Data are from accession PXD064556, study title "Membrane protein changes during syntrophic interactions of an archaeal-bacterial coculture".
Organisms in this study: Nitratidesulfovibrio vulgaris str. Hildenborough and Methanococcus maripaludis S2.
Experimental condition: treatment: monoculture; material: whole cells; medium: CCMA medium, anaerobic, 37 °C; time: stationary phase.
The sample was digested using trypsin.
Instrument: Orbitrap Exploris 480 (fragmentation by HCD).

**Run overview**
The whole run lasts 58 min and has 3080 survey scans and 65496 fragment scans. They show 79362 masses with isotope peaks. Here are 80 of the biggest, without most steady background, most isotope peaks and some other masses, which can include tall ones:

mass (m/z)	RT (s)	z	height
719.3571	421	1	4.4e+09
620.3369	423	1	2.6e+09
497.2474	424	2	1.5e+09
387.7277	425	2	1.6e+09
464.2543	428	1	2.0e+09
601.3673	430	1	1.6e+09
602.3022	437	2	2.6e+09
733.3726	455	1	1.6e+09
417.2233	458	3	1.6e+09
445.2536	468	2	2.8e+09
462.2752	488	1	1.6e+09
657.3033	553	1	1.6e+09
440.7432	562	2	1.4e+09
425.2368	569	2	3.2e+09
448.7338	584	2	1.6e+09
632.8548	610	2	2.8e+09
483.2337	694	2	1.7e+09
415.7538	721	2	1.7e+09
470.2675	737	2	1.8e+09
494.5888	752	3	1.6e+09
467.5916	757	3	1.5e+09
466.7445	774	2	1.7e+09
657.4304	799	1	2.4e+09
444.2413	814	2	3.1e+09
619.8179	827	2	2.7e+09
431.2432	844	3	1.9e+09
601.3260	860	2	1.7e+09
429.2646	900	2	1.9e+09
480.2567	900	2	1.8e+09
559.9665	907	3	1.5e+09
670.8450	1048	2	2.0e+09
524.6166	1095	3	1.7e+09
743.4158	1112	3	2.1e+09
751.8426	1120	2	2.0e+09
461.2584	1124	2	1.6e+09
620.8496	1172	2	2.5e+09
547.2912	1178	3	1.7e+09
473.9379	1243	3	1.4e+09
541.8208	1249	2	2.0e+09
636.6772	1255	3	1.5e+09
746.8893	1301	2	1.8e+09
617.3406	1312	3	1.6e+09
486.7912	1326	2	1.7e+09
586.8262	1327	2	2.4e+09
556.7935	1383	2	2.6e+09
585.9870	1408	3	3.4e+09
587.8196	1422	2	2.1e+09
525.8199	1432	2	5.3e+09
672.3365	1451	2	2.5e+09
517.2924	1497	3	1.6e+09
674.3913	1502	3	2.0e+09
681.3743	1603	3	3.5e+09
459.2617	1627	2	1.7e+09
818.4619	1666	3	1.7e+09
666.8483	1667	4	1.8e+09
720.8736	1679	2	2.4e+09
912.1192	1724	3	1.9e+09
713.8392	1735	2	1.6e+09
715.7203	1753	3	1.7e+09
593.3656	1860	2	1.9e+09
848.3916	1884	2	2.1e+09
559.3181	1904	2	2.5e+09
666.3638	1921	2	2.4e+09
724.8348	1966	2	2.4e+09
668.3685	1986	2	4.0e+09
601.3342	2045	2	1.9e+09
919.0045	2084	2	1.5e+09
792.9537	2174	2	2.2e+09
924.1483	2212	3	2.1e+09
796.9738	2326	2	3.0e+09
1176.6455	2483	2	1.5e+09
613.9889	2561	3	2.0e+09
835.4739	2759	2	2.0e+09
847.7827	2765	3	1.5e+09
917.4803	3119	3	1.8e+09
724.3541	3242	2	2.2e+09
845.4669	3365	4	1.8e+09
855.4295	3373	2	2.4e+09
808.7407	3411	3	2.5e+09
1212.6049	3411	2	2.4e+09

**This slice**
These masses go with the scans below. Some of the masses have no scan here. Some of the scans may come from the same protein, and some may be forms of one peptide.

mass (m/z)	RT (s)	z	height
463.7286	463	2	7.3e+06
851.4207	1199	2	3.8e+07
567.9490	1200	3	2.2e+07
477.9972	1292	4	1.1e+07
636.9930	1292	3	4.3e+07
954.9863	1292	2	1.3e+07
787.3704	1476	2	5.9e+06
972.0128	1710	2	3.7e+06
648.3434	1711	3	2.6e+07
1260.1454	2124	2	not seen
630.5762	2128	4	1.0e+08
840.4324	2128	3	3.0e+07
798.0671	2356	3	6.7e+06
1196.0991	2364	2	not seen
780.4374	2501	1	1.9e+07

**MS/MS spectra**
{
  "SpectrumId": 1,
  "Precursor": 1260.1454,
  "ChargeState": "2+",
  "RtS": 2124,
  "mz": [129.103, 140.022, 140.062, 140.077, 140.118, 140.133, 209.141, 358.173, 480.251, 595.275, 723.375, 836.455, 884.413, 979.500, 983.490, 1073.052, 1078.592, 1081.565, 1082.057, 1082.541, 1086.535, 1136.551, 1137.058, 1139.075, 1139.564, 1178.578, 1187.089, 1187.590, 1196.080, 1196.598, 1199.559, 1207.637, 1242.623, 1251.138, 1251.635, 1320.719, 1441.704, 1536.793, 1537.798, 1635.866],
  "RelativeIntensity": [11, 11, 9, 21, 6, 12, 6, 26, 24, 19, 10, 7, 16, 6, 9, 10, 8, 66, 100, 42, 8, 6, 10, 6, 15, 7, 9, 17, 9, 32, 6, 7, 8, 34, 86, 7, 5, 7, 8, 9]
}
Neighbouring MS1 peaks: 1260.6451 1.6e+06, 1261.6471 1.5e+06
Possible peptides: {"KNDPLNSDVSEIENKLKDMTTK": "high"}
Protein: Polyamine aminopropyltransferase (speE, Q6LWX0)
Peak assignments: {"prec-17(2+)": 1251.635, "y19(2+)": 1081.565, "prec-18(2+)": 1251.138, "b3": 358.173, "y4": 480.251, "y5": 595.275, "y21-17(2+)": 1187.590, "b8": 884.413, "y1-18": 129.103, "y19-17(2+)": 1073.052, "b20(2+)+i": 1137.058, "y6": 723.375, "y14": 1635.866, "b9": 983.490, "y21(2+)": 1196.080, "b21(2+)": 1187.089, "y13+i": 1537.798, "y9": 1078.592, "y13": 1536.793, "y7": 836.455, "b21-17(2+)": 1178.578, "y11": 1320.719, "y10": 1207.637, "b20(2+)": 1136.551, "y20(2+)": 1139.075, "b11": 1199.559, "b13": 1441.704}

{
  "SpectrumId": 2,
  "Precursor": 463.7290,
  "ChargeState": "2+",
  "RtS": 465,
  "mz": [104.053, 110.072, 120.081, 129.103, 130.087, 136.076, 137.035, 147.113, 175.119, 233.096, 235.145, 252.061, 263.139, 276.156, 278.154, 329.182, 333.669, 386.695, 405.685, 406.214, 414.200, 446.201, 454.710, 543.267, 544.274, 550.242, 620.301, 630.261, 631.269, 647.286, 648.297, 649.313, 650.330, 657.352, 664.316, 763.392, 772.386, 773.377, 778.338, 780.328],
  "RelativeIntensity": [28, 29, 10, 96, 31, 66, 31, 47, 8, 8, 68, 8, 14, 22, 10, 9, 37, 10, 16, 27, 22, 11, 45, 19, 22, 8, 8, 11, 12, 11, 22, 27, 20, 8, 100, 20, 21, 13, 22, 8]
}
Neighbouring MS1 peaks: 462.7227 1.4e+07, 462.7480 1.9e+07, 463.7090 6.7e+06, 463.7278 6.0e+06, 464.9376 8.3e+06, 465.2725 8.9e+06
Possible peptides: {"YVAETSEK": "high"}
Protein: Polyamine aminopropyltransferase (speE, Q6LWX0)
Peak assignments: {"y6": 664.316, "y1-18": 129.103, "a2": 235.145, "Imm-Y": 136.076, "y1": 147.113, "y1-17": 130.087, "y2": 276.156, "y7": 763.392, "b2": 263.139, "y6-17": 647.286}

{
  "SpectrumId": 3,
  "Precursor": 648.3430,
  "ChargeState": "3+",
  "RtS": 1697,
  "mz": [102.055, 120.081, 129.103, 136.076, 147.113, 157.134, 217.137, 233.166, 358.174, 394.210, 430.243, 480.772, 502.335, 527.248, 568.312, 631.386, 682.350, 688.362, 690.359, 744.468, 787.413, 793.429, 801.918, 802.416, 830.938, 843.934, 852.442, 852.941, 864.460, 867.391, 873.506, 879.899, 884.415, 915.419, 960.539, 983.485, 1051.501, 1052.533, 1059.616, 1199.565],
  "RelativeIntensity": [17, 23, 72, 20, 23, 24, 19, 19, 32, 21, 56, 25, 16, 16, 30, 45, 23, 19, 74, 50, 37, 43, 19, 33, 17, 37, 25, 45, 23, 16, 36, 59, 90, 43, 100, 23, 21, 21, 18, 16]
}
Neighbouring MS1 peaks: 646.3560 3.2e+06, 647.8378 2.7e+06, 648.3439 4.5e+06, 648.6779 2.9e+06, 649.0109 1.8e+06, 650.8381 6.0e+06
Against scan 1, this peptide measures about 576.27 Da lighter. The peaks in common include scan 1's b3, b8, b9 and b11. Moved by the same mass, divided by the ion's charge: that scan's y9 to 502.335 (y4 here), y11 to 744.468 (y6 here), y13 to 960.539 (y8 here), y14 to 1059.616 (y9 here), y19(2+) to 793.429 (y14(2+) here).
Possible peptides: {"KNDPLNSDVSEIENKLK": "high"}
Protein: Polyamine aminopropyltransferase (speE, Q6LWX0)
Peak assignments: {"y8": 960.539, "b8": 884.415, "y1-18": 129.103, "y6": 744.468, "y5": 631.386, "y14(2+)": 793.429, "y7": 873.506, "b3": 358.174, "b5": 568.312, "y8(2+)": 480.772, "y1": 147.113, "b9": 983.485, "b6": 682.350, "y12(2+)": 688.362, "y9": 1059.616, "Imm-E": 102.055, "b8-17": 867.391, "b11": 1199.565, "y4": 502.335, "b10-17(2+)": 527.248}

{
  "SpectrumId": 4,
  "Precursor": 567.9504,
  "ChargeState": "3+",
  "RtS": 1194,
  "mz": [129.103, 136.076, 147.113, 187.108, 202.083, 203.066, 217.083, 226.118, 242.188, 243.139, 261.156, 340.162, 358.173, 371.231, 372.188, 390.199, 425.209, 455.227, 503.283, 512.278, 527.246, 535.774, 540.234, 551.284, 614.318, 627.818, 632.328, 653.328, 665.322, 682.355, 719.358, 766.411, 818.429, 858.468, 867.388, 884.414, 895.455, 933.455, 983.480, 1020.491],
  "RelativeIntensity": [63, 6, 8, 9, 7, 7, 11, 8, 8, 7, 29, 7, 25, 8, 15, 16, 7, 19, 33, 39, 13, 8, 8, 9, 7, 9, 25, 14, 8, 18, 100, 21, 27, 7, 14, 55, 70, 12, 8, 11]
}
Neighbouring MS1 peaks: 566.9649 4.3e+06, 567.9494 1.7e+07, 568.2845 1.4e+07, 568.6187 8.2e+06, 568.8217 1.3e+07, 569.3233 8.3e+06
Against scan 3, the neutral mass is about 241.18 Da lighter. The peaks in common include that scan's b3, b6, b8, b9 and y1. Moved by the same mass: scan 3's y4 to 261.156 (y2 here), y5 to 390.199 (y3 here), y6 to 503.283 (y4 here), y7 to 632.328 (y5 here), y8 to 719.358 (y6 here).
Possible peptides: {"KNDPLNSDVSEIENK": "high"}
Protein: Polyamine aminopropyltransferase (speE, Q6LWX0)
Peak assignments: {"y6": 719.358, "y1-18": 129.103, "b8": 884.414, "y4": 503.283, "y2": 261.156, "y7": 818.429, "y5": 632.328, "b3": 358.173, "b4": 455.227, "b6": 682.355, "y3": 390.199, "y3-18": 372.188, "b8-17": 867.388, "b10-17(2+)": 527.246, "y8": 933.455, "y9": 1020.491, "internal SE": 217.083, "b5-17": 551.284, "internal VS": 187.108, "y1": 147.113, "b2-17": 226.118, "b6-17": 665.322, "b9": 983.480, "internal NS": 202.083, "internal SD": 203.066, "y5-18": 614.318, "y4-18(2+)": 243.139, "b3-18": 340.162}
Likely interfering peptide: IKELLDSYR [z=2] - b2 242.188, b3 371.231, y5 653.328, y6 766.411, y7 895.455

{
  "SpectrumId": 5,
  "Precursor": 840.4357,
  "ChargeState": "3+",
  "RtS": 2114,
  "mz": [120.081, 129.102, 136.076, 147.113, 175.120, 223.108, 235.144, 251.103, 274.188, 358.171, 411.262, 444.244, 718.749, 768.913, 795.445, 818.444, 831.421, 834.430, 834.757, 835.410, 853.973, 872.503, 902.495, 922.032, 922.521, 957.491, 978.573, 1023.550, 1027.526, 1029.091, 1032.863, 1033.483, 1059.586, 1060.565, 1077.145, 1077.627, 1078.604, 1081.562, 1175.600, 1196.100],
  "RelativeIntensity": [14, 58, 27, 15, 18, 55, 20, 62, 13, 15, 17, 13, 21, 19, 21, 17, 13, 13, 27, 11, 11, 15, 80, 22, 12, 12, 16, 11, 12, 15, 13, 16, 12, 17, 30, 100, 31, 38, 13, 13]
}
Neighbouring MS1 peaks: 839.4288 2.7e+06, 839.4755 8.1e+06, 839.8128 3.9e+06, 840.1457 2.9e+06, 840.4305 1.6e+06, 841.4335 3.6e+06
The same neutral mass as scan 1, at another charge and at about the same time. Recurring here: that scan's b3, y9, y19(2+) and y21(2+).
Possible peptides: {"KNDPLNSDVSEIENKLKDMTTK": "fairly high"}
Protein: Polyamine aminopropyltransferase (speE, Q6LWX0)
Peak assignments: {"y1-18": 129.102, "y19(2+)": 1081.562, "y9": 1078.604, "prec-17(3+)": 834.757, "y13(2+)": 768.913, "y14(2+)": 818.444, "b3": 358.171, "y1": 147.113, "prec-18(3+)": 834.430, "y21(2+)": 1196.100}

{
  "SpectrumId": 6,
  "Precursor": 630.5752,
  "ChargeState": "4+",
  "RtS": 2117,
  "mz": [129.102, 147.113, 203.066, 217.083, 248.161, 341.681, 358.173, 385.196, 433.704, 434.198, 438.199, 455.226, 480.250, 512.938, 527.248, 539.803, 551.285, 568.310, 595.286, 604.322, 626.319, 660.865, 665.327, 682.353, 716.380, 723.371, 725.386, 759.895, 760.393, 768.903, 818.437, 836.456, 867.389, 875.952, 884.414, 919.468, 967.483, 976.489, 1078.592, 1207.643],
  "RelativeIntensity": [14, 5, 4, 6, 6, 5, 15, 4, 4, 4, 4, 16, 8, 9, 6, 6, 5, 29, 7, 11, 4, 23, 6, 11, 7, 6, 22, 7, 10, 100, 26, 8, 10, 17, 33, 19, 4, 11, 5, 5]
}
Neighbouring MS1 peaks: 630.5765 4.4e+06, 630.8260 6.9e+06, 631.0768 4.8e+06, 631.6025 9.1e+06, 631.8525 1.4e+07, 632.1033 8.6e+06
Same neutral mass as scan 1, at another charge and at about the same time. Shared peaks include that scan's b3, b8, y4, y6, y7, y9 and y10.
Possible peptides: {"KNDPLNSDVSEIENKLKDMTTK": "high"}
Protein: Polyamine aminopropyltransferase (speE, Q6LWX0)
Peak assignments: {"y13(2+)": 768.903, "b8": 884.414, "b5": 568.310, "y14(2+)": 818.437, "y11(2+)": 660.865, "y12(2+)": 725.386, "y16(2+)": 919.468, "y15(2+)": 875.952, "b4": 455.226, "b3": 358.173, "y1-18": 129.102, "y17(2+)": 976.489, "y10(2+)": 604.322, "b6": 682.353, "b8-17": 867.389, "y13-17(2+)": 760.393, "y13(3+)": 512.938, "y7": 836.456, "y4": 480.250, "y13-18(2+)": 759.895, "y12-18(2+)": 716.380, "internal SE": 217.083, "b6-17": 665.327, "y2": 248.161, "b10-17(2+)": 527.248, "y6": 723.371, "y9(2+)": 539.803, "b5-17": 551.285, "y10": 1207.643, "y9": 1078.592, "y1": 147.113, "b6(2+)": 341.681, "y17-18(2+)": 967.483, "prec-17(4+)": 626.319, "b8-18(2+)": 433.704, "internal SD": 203.066, "b7(2+)": 385.196, "b8-17(2+)": 434.198, "b4-17": 438.199}

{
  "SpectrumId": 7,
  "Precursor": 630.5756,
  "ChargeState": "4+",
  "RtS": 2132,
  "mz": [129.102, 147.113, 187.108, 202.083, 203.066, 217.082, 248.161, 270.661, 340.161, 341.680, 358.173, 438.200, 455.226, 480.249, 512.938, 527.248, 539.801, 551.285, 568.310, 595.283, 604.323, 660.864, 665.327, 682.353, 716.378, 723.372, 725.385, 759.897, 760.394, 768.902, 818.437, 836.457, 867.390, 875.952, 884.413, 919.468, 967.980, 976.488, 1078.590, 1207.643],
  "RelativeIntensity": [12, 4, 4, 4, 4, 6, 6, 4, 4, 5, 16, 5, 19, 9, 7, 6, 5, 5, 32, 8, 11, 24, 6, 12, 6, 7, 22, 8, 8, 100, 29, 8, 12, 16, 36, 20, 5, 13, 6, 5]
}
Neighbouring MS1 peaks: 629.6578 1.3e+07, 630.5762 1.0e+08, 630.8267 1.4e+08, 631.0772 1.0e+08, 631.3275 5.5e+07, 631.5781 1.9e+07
The same precursor as scan 6 and at about the same time. The peaks in common include that scan's y11(2+), y12(2+), y13(2+), y13(3+), y14(2+), y15(2+), y16(2+) and y17(2+).
Possible peptides: {"KNDPLNSDVSEIENKLKDMTTK": "high"}
Protein: Polyamine aminopropyltransferase (speE, Q6LWX0)
Peak assignments: {"y13(2+)": 768.902, "b8": 884.413, "b5": 568.310, "y14(2+)": 818.437, "y11(2+)": 660.864, "y12(2+)": 725.385, "y16(2+)": 919.468, "b4": 455.226, "b3": 358.173, "y15(2+)": 875.952, "y17(2+)": 976.488, "y1-18": 129.102, "b6": 682.353, "b8-17": 867.390, "y10(2+)": 604.323, "y4": 480.249, "y13-17(2+)": 760.394, "y7": 836.457, "y5": 595.283, "y13-18(2+)": 759.897, "y13(3+)": 512.938, "y6": 723.372, "internal SE": 217.082, "b10-17(2+)": 527.248, "y2": 248.161, "b6-17": 665.327, "y12-18(2+)": 716.378, "y9": 1078.590, "y10": 1207.643, "y9(2+)": 539.801, "b6(2+)": 341.680, "b5-17": 551.285, "b4-17": 438.200, "y17-17(2+)": 967.980, "internal SD": 203.066, "internal NS": 202.083, "internal VS": 187.108, "b3-18": 340.161, "y1": 147.113}

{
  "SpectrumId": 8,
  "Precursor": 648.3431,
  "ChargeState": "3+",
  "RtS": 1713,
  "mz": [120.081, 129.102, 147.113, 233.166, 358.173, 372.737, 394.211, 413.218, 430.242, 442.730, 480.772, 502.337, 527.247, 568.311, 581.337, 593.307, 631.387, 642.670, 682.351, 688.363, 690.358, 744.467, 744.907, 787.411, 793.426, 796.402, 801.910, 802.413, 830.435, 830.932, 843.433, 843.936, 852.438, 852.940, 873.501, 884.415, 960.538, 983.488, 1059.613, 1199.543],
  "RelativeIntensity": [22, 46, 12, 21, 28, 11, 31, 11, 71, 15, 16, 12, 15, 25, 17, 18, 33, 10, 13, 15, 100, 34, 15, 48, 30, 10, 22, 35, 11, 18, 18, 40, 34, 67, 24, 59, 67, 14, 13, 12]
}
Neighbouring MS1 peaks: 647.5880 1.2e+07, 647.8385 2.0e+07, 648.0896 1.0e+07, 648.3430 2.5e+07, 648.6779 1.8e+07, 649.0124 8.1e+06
Same precursor as scan 3 and at about the same time. The peaks in common include scan 3's y5, y6, y7, y8, y8(2+), y9, y12(2+) and y14(2+).
Possible peptides: {"KNDPLNSDVSEIENKLK": "high"}
Protein: Polyamine aminopropyltransferase (speE, Q6LWX0)
Peak assignments: {"y8": 960.538, "b8": 884.415, "y1-18": 129.102, "y6": 744.467, "y5": 631.387, "y14(2+)": 793.426, "b3": 358.173, "b5": 568.311, "y7": 873.501, "y8(2+)": 480.772, "y12(2+)": 688.363, "b10-17(2+)": 527.247, "y13(2+)": 744.907, "b9": 983.488, "b6": 682.351, "y9": 1059.613, "b11": 1199.543, "y1": 147.113, "y4": 502.337, "y6(2+)": 372.737, "prec-17(3+)": 642.670}
Likely interfering peptide: FLDDEKRPPYIIDTPPPYPTGR [z=4] - y4 430.242, y5 593.307, y6 690.358, y7 787.411

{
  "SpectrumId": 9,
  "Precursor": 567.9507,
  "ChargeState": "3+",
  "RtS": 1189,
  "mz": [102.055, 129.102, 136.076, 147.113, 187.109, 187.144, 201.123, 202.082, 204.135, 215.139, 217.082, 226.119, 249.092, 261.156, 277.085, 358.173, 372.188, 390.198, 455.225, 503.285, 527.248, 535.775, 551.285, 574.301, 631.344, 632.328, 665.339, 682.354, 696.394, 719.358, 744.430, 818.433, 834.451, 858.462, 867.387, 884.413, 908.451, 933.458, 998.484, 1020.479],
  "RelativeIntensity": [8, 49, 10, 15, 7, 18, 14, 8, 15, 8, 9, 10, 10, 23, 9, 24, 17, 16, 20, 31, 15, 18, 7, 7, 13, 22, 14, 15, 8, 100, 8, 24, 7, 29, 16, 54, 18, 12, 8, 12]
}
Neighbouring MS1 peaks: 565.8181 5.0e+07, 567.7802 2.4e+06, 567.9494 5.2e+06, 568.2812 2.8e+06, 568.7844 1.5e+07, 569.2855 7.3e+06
The same precursor as scan 4 and at about the same time. The peaks in common include that scan's y2, y3, y4, y5, y6, y7, y8 and y9.
Possible peptides: {"KNDPLNSDVSEIENK": "high"}
Protein: Polyamine aminopropyltransferase (speE, Q6LWX0)
Peak assignments: {"y6": 719.358, "b8": 884.413, "y1-18": 129.102, "y4": 503.285, "b3": 358.173, "y7": 818.433, "y2": 261.156, "y5": 632.328, "b4": 455.225, "y3-18": 372.188, "y3": 390.198, "b8-17": 867.387, "b6": 682.354, "y1": 147.113, "b10-17(2+)": 527.248, "y8": 933.458, "y9": 1020.479, "b2-17": 226.119, "internal SE": 217.082, "internal NS": 202.082, "Imm-E": 102.055, "internal VS": 187.109, "b5-17": 551.285}

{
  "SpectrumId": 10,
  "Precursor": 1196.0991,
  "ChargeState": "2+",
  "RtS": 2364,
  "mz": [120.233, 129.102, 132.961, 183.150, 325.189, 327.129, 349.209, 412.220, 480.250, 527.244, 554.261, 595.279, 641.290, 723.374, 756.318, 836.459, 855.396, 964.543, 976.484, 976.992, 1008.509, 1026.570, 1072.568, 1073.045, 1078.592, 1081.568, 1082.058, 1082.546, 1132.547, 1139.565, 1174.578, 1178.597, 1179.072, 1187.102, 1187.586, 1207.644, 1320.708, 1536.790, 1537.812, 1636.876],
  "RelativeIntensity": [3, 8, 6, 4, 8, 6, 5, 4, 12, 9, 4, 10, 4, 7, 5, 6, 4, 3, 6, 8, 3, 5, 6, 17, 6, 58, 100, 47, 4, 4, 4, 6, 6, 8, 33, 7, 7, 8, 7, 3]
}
Against scan 6, this peptide measures about 128.09 Da lighter. The peaks in common include that scan's y4, y6, y7, y9, y10 and y17(2+). Moved by the same mass: that scan's b4 to 327.129 (b3 here), b6 to 554.261 (b5 here), b8 to 756.318 (b7 here).
Possible peptides: {"NDPLNSDVSEIENKLKDMTTK": "high"}
Protein: Polyamine aminopropyltransferase (speE, Q6LWX0)
Peak assignments: {"y19(2+)": 1081.568, "prec-17(2+)": 1187.586, "y19-17(2+)": 1073.045, "y4": 480.250, "y5": 595.279, "internal PLNSD": 527.244, "y13": 1536.790, "internal PLN": 325.189, "prec-18(2+)": 1187.102, "y1-18": 129.102, "y17(2+)+i": 976.992, "y10": 1207.644, "y11": 1320.708, "y6": 723.374, "y9": 1078.592, "b3": 327.129, "y17(2+)": 976.484, "y19-18(2+)": 1072.568, "y7": 836.459, "y3": 349.209, "b7": 756.318, "internal PLNS": 412.220, "b8": 855.396, "b6": 641.290, "b5": 554.261, "y8": 964.543}

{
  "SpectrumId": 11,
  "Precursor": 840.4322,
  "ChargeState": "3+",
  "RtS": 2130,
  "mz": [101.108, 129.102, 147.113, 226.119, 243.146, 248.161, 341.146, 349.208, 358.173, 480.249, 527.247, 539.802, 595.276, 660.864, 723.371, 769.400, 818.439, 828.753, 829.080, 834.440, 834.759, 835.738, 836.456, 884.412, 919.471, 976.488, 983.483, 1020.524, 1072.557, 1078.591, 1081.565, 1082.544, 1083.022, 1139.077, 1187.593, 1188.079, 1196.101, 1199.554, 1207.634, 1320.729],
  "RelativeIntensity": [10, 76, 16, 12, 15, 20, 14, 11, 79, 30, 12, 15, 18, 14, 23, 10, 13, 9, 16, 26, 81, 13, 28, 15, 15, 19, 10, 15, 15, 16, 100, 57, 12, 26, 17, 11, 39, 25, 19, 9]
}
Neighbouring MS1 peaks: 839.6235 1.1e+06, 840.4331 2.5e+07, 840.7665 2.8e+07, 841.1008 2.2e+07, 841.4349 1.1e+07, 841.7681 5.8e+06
The same neutral mass as scan 1, in a different charge state and at about the same time. Shared peaks include that scan's y6, y7, y9, y10, y11, y19(2+), y20(2+) and y21(2+).
Possible peptides: {"KNDPLNSDVSEIENKLKDMTTK": "high"}
Protein: Polyamine aminopropyltransferase (speE, Q6LWX0)
Peak assignments: {"y19(2+)": 1081.565, "prec-17(3+)": 834.759, "b3": 358.173, "y1-18": 129.102, "y21(2+)": 1196.101, "y4": 480.249, "y7": 836.456, "y20(2+)": 1139.077, "b11": 1199.554, "y6": 723.371, "y2": 248.161, "y17(2+)": 976.488, "y10": 1207.634, "y5": 595.276, "y1": 147.113, "y9": 1078.591, "b2": 243.146, "b18(2+)": 1020.524, "b8": 884.412, "y9(2+)": 539.802, "y19-18(2+)": 1072.557, "y16(2+)": 919.471, "y11(2+)": 660.864, "b3-17": 341.146, "y14(2+)": 818.439, "b2-17": 226.119, "b10-17(2+)": 527.247, "y3": 349.208, "b9": 983.483, "a1": 101.108, "y11": 1320.729}

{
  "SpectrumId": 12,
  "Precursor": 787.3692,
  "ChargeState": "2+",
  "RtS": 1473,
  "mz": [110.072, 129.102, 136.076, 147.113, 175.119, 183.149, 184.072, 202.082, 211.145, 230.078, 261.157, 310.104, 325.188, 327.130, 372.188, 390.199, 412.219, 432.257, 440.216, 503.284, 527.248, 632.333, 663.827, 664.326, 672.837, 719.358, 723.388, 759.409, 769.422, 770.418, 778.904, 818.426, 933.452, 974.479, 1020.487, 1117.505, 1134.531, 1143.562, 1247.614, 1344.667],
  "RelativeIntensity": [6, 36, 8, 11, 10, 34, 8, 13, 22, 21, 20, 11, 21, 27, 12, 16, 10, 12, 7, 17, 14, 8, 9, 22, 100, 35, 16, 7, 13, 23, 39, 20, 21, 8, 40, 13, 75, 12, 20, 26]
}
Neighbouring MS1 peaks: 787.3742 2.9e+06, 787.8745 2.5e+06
Against scan 4, this peptide measures about 128.11 Da lighter. The peaks in common include scan 4's y1, y2, y3, y4, y6, y7, y8 and y9. Shifted by that mass: that scan's b4 to 327.130 (b3 here).
Possible peptides: {"NDPLNSDVSEIENK": "fairly high"}
Protein: Polyamine aminopropyltransferase (speE, Q6LWX0)
Peak assignments: {"y12(2+)": 672.837, "y10": 1134.531, "y9": 1020.487, "y1-18": 129.102, "y6": 719.358, "internal PL-28": 183.149, "b3": 327.130, "y12": 1344.667, "internal PL": 211.145, "y12-17(2+)": 664.326, "y8": 933.452, "internal PLN": 325.188, "b2": 230.078, "y11": 1247.614, "y2": 261.157, "y7": 818.426, "y4": 503.284, "y3": 390.199, "internal PLNSD": 527.248, "y10-17": 1117.505, "a2": 202.082, "y3-18": 372.188, "y1": 147.113, "b3-17": 310.104, "a4": 412.219, "y12-18(2+)": 663.827, "b4": 440.216}

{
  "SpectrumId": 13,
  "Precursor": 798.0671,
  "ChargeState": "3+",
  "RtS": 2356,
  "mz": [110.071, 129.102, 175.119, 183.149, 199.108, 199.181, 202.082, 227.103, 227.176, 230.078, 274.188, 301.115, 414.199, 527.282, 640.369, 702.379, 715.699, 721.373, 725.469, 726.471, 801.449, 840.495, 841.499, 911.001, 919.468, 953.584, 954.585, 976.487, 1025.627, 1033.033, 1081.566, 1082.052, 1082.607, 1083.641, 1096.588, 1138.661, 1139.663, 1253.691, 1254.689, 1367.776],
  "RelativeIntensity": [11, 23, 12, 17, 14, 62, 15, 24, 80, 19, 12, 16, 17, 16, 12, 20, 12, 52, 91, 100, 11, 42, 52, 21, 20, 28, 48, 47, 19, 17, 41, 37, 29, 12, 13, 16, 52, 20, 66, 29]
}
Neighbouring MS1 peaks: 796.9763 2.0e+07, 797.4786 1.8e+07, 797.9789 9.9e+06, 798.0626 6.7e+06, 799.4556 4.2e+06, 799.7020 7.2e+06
Possible peptides: {"NDPLNSDVSEIENKLKDMTTK picked at isotope +1": "low"}
Protein: Polyamine aminopropyltransferase (speE, Q6LWX0), if the peptide is right
Peak assignments: {"y19(3+)": 721.373, "y17(2+)": 976.487, "y19(2+)": 1081.566, "y1-18": 129.102, "y16(2+)": 919.468, "b2": 230.078, "y18(2+)": 1033.033, "a2": 202.082}

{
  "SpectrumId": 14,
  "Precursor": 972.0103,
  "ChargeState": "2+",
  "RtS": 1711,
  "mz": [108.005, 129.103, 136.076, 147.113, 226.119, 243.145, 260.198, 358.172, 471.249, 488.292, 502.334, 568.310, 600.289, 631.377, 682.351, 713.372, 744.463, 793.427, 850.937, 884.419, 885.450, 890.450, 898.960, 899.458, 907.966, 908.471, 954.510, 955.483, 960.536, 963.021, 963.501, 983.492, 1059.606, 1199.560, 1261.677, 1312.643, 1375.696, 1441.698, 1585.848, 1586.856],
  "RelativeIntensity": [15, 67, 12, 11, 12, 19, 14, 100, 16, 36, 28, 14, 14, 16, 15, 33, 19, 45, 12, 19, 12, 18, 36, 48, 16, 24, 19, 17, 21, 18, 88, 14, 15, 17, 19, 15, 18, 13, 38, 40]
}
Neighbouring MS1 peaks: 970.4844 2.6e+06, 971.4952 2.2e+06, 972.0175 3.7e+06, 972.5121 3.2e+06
The same neutral mass as scan 3, in a different charge state and at about the same time. Shared peaks include scan 3's b11, y1, y4, y5, y6, y8, y9 and y14(2+).
Possible peptides: {"KNDPLNSDVSEIENKLK": "high"}
Protein: Polyamine aminopropyltransferase (speE, Q6LWX0)
Peak assignments: {"b3": 358.172, "prec-17(2+)": 963.501, "y1-18": 129.103, "y16-17(2+)": 899.458, "y14(2+)": 793.427, "y14+i": 1586.856, "y14": 1585.848, "b16(2+)": 898.960, "y4": 502.334, "y16(2+)+i": 908.471, "y8": 960.536, "b8": 884.419, "y6": 744.463, "y11": 1261.677, "b2": 243.145, "prec-18(2+)": 963.021, "b16-17(2+)": 890.450, "y12": 1375.696, "a9": 955.483, "b11": 1199.560, "y16(2+)": 907.966, "y5": 631.377, "b6": 682.351, "b12": 1312.643, "y9": 1059.606, "y2": 260.198, "b11(2+)": 600.289, "b9": 983.492, "b5": 568.310, "b13": 1441.698, "y15(2+)": 850.937, "b2-17": 226.119, "y1": 147.113}

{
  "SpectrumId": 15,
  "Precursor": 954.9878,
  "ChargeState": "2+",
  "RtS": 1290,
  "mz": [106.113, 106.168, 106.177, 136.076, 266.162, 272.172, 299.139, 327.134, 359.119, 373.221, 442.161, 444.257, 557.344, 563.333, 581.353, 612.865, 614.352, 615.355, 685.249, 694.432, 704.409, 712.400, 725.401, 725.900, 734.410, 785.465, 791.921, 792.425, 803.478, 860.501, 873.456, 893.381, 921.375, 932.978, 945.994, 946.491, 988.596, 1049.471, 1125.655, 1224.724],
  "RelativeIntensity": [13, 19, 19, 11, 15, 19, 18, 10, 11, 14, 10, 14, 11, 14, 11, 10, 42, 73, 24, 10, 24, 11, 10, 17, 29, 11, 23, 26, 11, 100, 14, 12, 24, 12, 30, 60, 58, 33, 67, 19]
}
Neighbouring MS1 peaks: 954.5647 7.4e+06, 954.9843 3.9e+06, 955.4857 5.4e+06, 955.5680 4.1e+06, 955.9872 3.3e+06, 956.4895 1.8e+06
Possible peptides: {"YYDQDVHKGVFLATPR": "high"}
Protein: Polyamine aminopropyltransferase (speE, Q6LWX0)
Peak assignments: {"y8": 860.501, "y10": 1125.655, "y9": 988.596, "b8": 1049.471, "y13(2+)": 734.410, "y14(2+)+i": 792.425, "y6": 704.409, "b5": 685.249, "b7": 921.375, "y14(2+)": 791.921, "y11": 1224.724, "y2": 272.172, "a2": 299.139, "y13-17(2+)": 725.900, "internal HK": 266.162, "y4": 444.257, "y3": 373.221, "y10(2+)": 563.333, "y15(2+)": 873.456, "a7": 893.381, "Imm-Y": 136.076, "y5": 557.344, "y7-18": 785.465, "y7": 803.478, "internal DQD": 359.119, "y11(2+)": 612.865, "b2": 327.134, "y13-18(2+)": 725.401, "b3": 442.161}

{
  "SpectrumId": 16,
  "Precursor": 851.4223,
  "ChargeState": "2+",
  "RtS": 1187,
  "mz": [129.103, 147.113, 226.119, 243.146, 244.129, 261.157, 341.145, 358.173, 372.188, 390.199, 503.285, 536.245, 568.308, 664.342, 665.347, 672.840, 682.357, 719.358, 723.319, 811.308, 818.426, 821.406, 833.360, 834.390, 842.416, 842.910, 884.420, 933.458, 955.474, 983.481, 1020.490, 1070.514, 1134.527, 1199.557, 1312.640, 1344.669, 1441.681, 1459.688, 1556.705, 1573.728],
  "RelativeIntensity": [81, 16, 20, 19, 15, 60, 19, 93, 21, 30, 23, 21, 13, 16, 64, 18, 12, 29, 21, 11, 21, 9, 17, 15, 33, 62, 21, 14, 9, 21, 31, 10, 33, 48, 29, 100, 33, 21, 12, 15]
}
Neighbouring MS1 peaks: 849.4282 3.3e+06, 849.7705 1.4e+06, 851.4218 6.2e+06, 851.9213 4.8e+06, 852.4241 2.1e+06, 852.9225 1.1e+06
The same neutral mass as scan 9, at another charge and at about the same time. Recurring here: scan 9's y1, y2, y3, y4, y6, y7, y8 and y9.
Possible peptides: {"KNDPLNSDVSEIENK": "high"}
Protein: Polyamine aminopropyltransferase (speE, Q6LWX0)
Peak assignments: {"y12": 1344.669, "b3": 358.173, "y1-18": 129.103, "prec-17(2+)": 842.910, "y2": 261.157, "b11": 1199.557, "prec-18(2+)": 842.416, "b13": 1441.681, "y10": 1134.527, "y9": 1020.490, "y3": 390.199, "b12": 1312.640, "y6": 719.358, "y4": 503.285, "y7": 818.426, "y3-18": 372.188, "b8": 884.420, "y13": 1459.688, "b9": 983.481, "b2-17": 226.119, "b2": 243.146, "b3-17": 341.145, "y12(2+)": 672.840, "y1": 147.113, "b6-18": 664.342, "y14": 1573.728, "y2-17": 244.129, "y8": 933.458, "b5": 568.308, "y14-17": 1556.705, "b6": 682.357, "b10": 1070.514}

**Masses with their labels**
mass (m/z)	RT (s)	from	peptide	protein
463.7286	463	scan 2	YVAETSEK	speE
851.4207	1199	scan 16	KNDPLNSDVSEIENK	speE
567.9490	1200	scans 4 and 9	KNDPLNSDVSEIENK	speE
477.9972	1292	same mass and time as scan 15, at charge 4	YYDQDVHKGVFLATPR	speE
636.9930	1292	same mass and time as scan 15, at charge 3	YYDQDVHKGVFLATPR	speE
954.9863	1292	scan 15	YYDQDVHKGVFLATPR	speE
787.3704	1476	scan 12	NDPLNSDVSEIENK	speE
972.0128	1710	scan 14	KNDPLNSDVSEIENKLK	speE
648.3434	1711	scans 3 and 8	KNDPLNSDVSEIENKLK	speE
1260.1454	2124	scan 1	KNDPLNSDVSEIENKLKDMTTK	speE
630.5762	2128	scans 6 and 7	KNDPLNSDVSEIENKLKDMTTK	speE
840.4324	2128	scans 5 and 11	KNDPLNSDVSEIENKLKDMTTK	speE
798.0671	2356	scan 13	NDPLNSDVSEIENKLKDMTTK picked at isotope +1 (uncertain)	speE, if the peptide is right
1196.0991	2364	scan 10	NDPLNSDVSEIENKLKDMTTK	speE
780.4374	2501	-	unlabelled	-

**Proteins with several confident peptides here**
- Scans 1, 2, 3, 4, 5, 6, 7, 8, 9, 10, 11, 12, 14, 15 and 16: 7 peptides of Polyamine aminopropyltransferase (speE, Q6LWX0). These scans cover residues 143-150 and 239-276 of its 280 residues. Scan 13 may belong here too.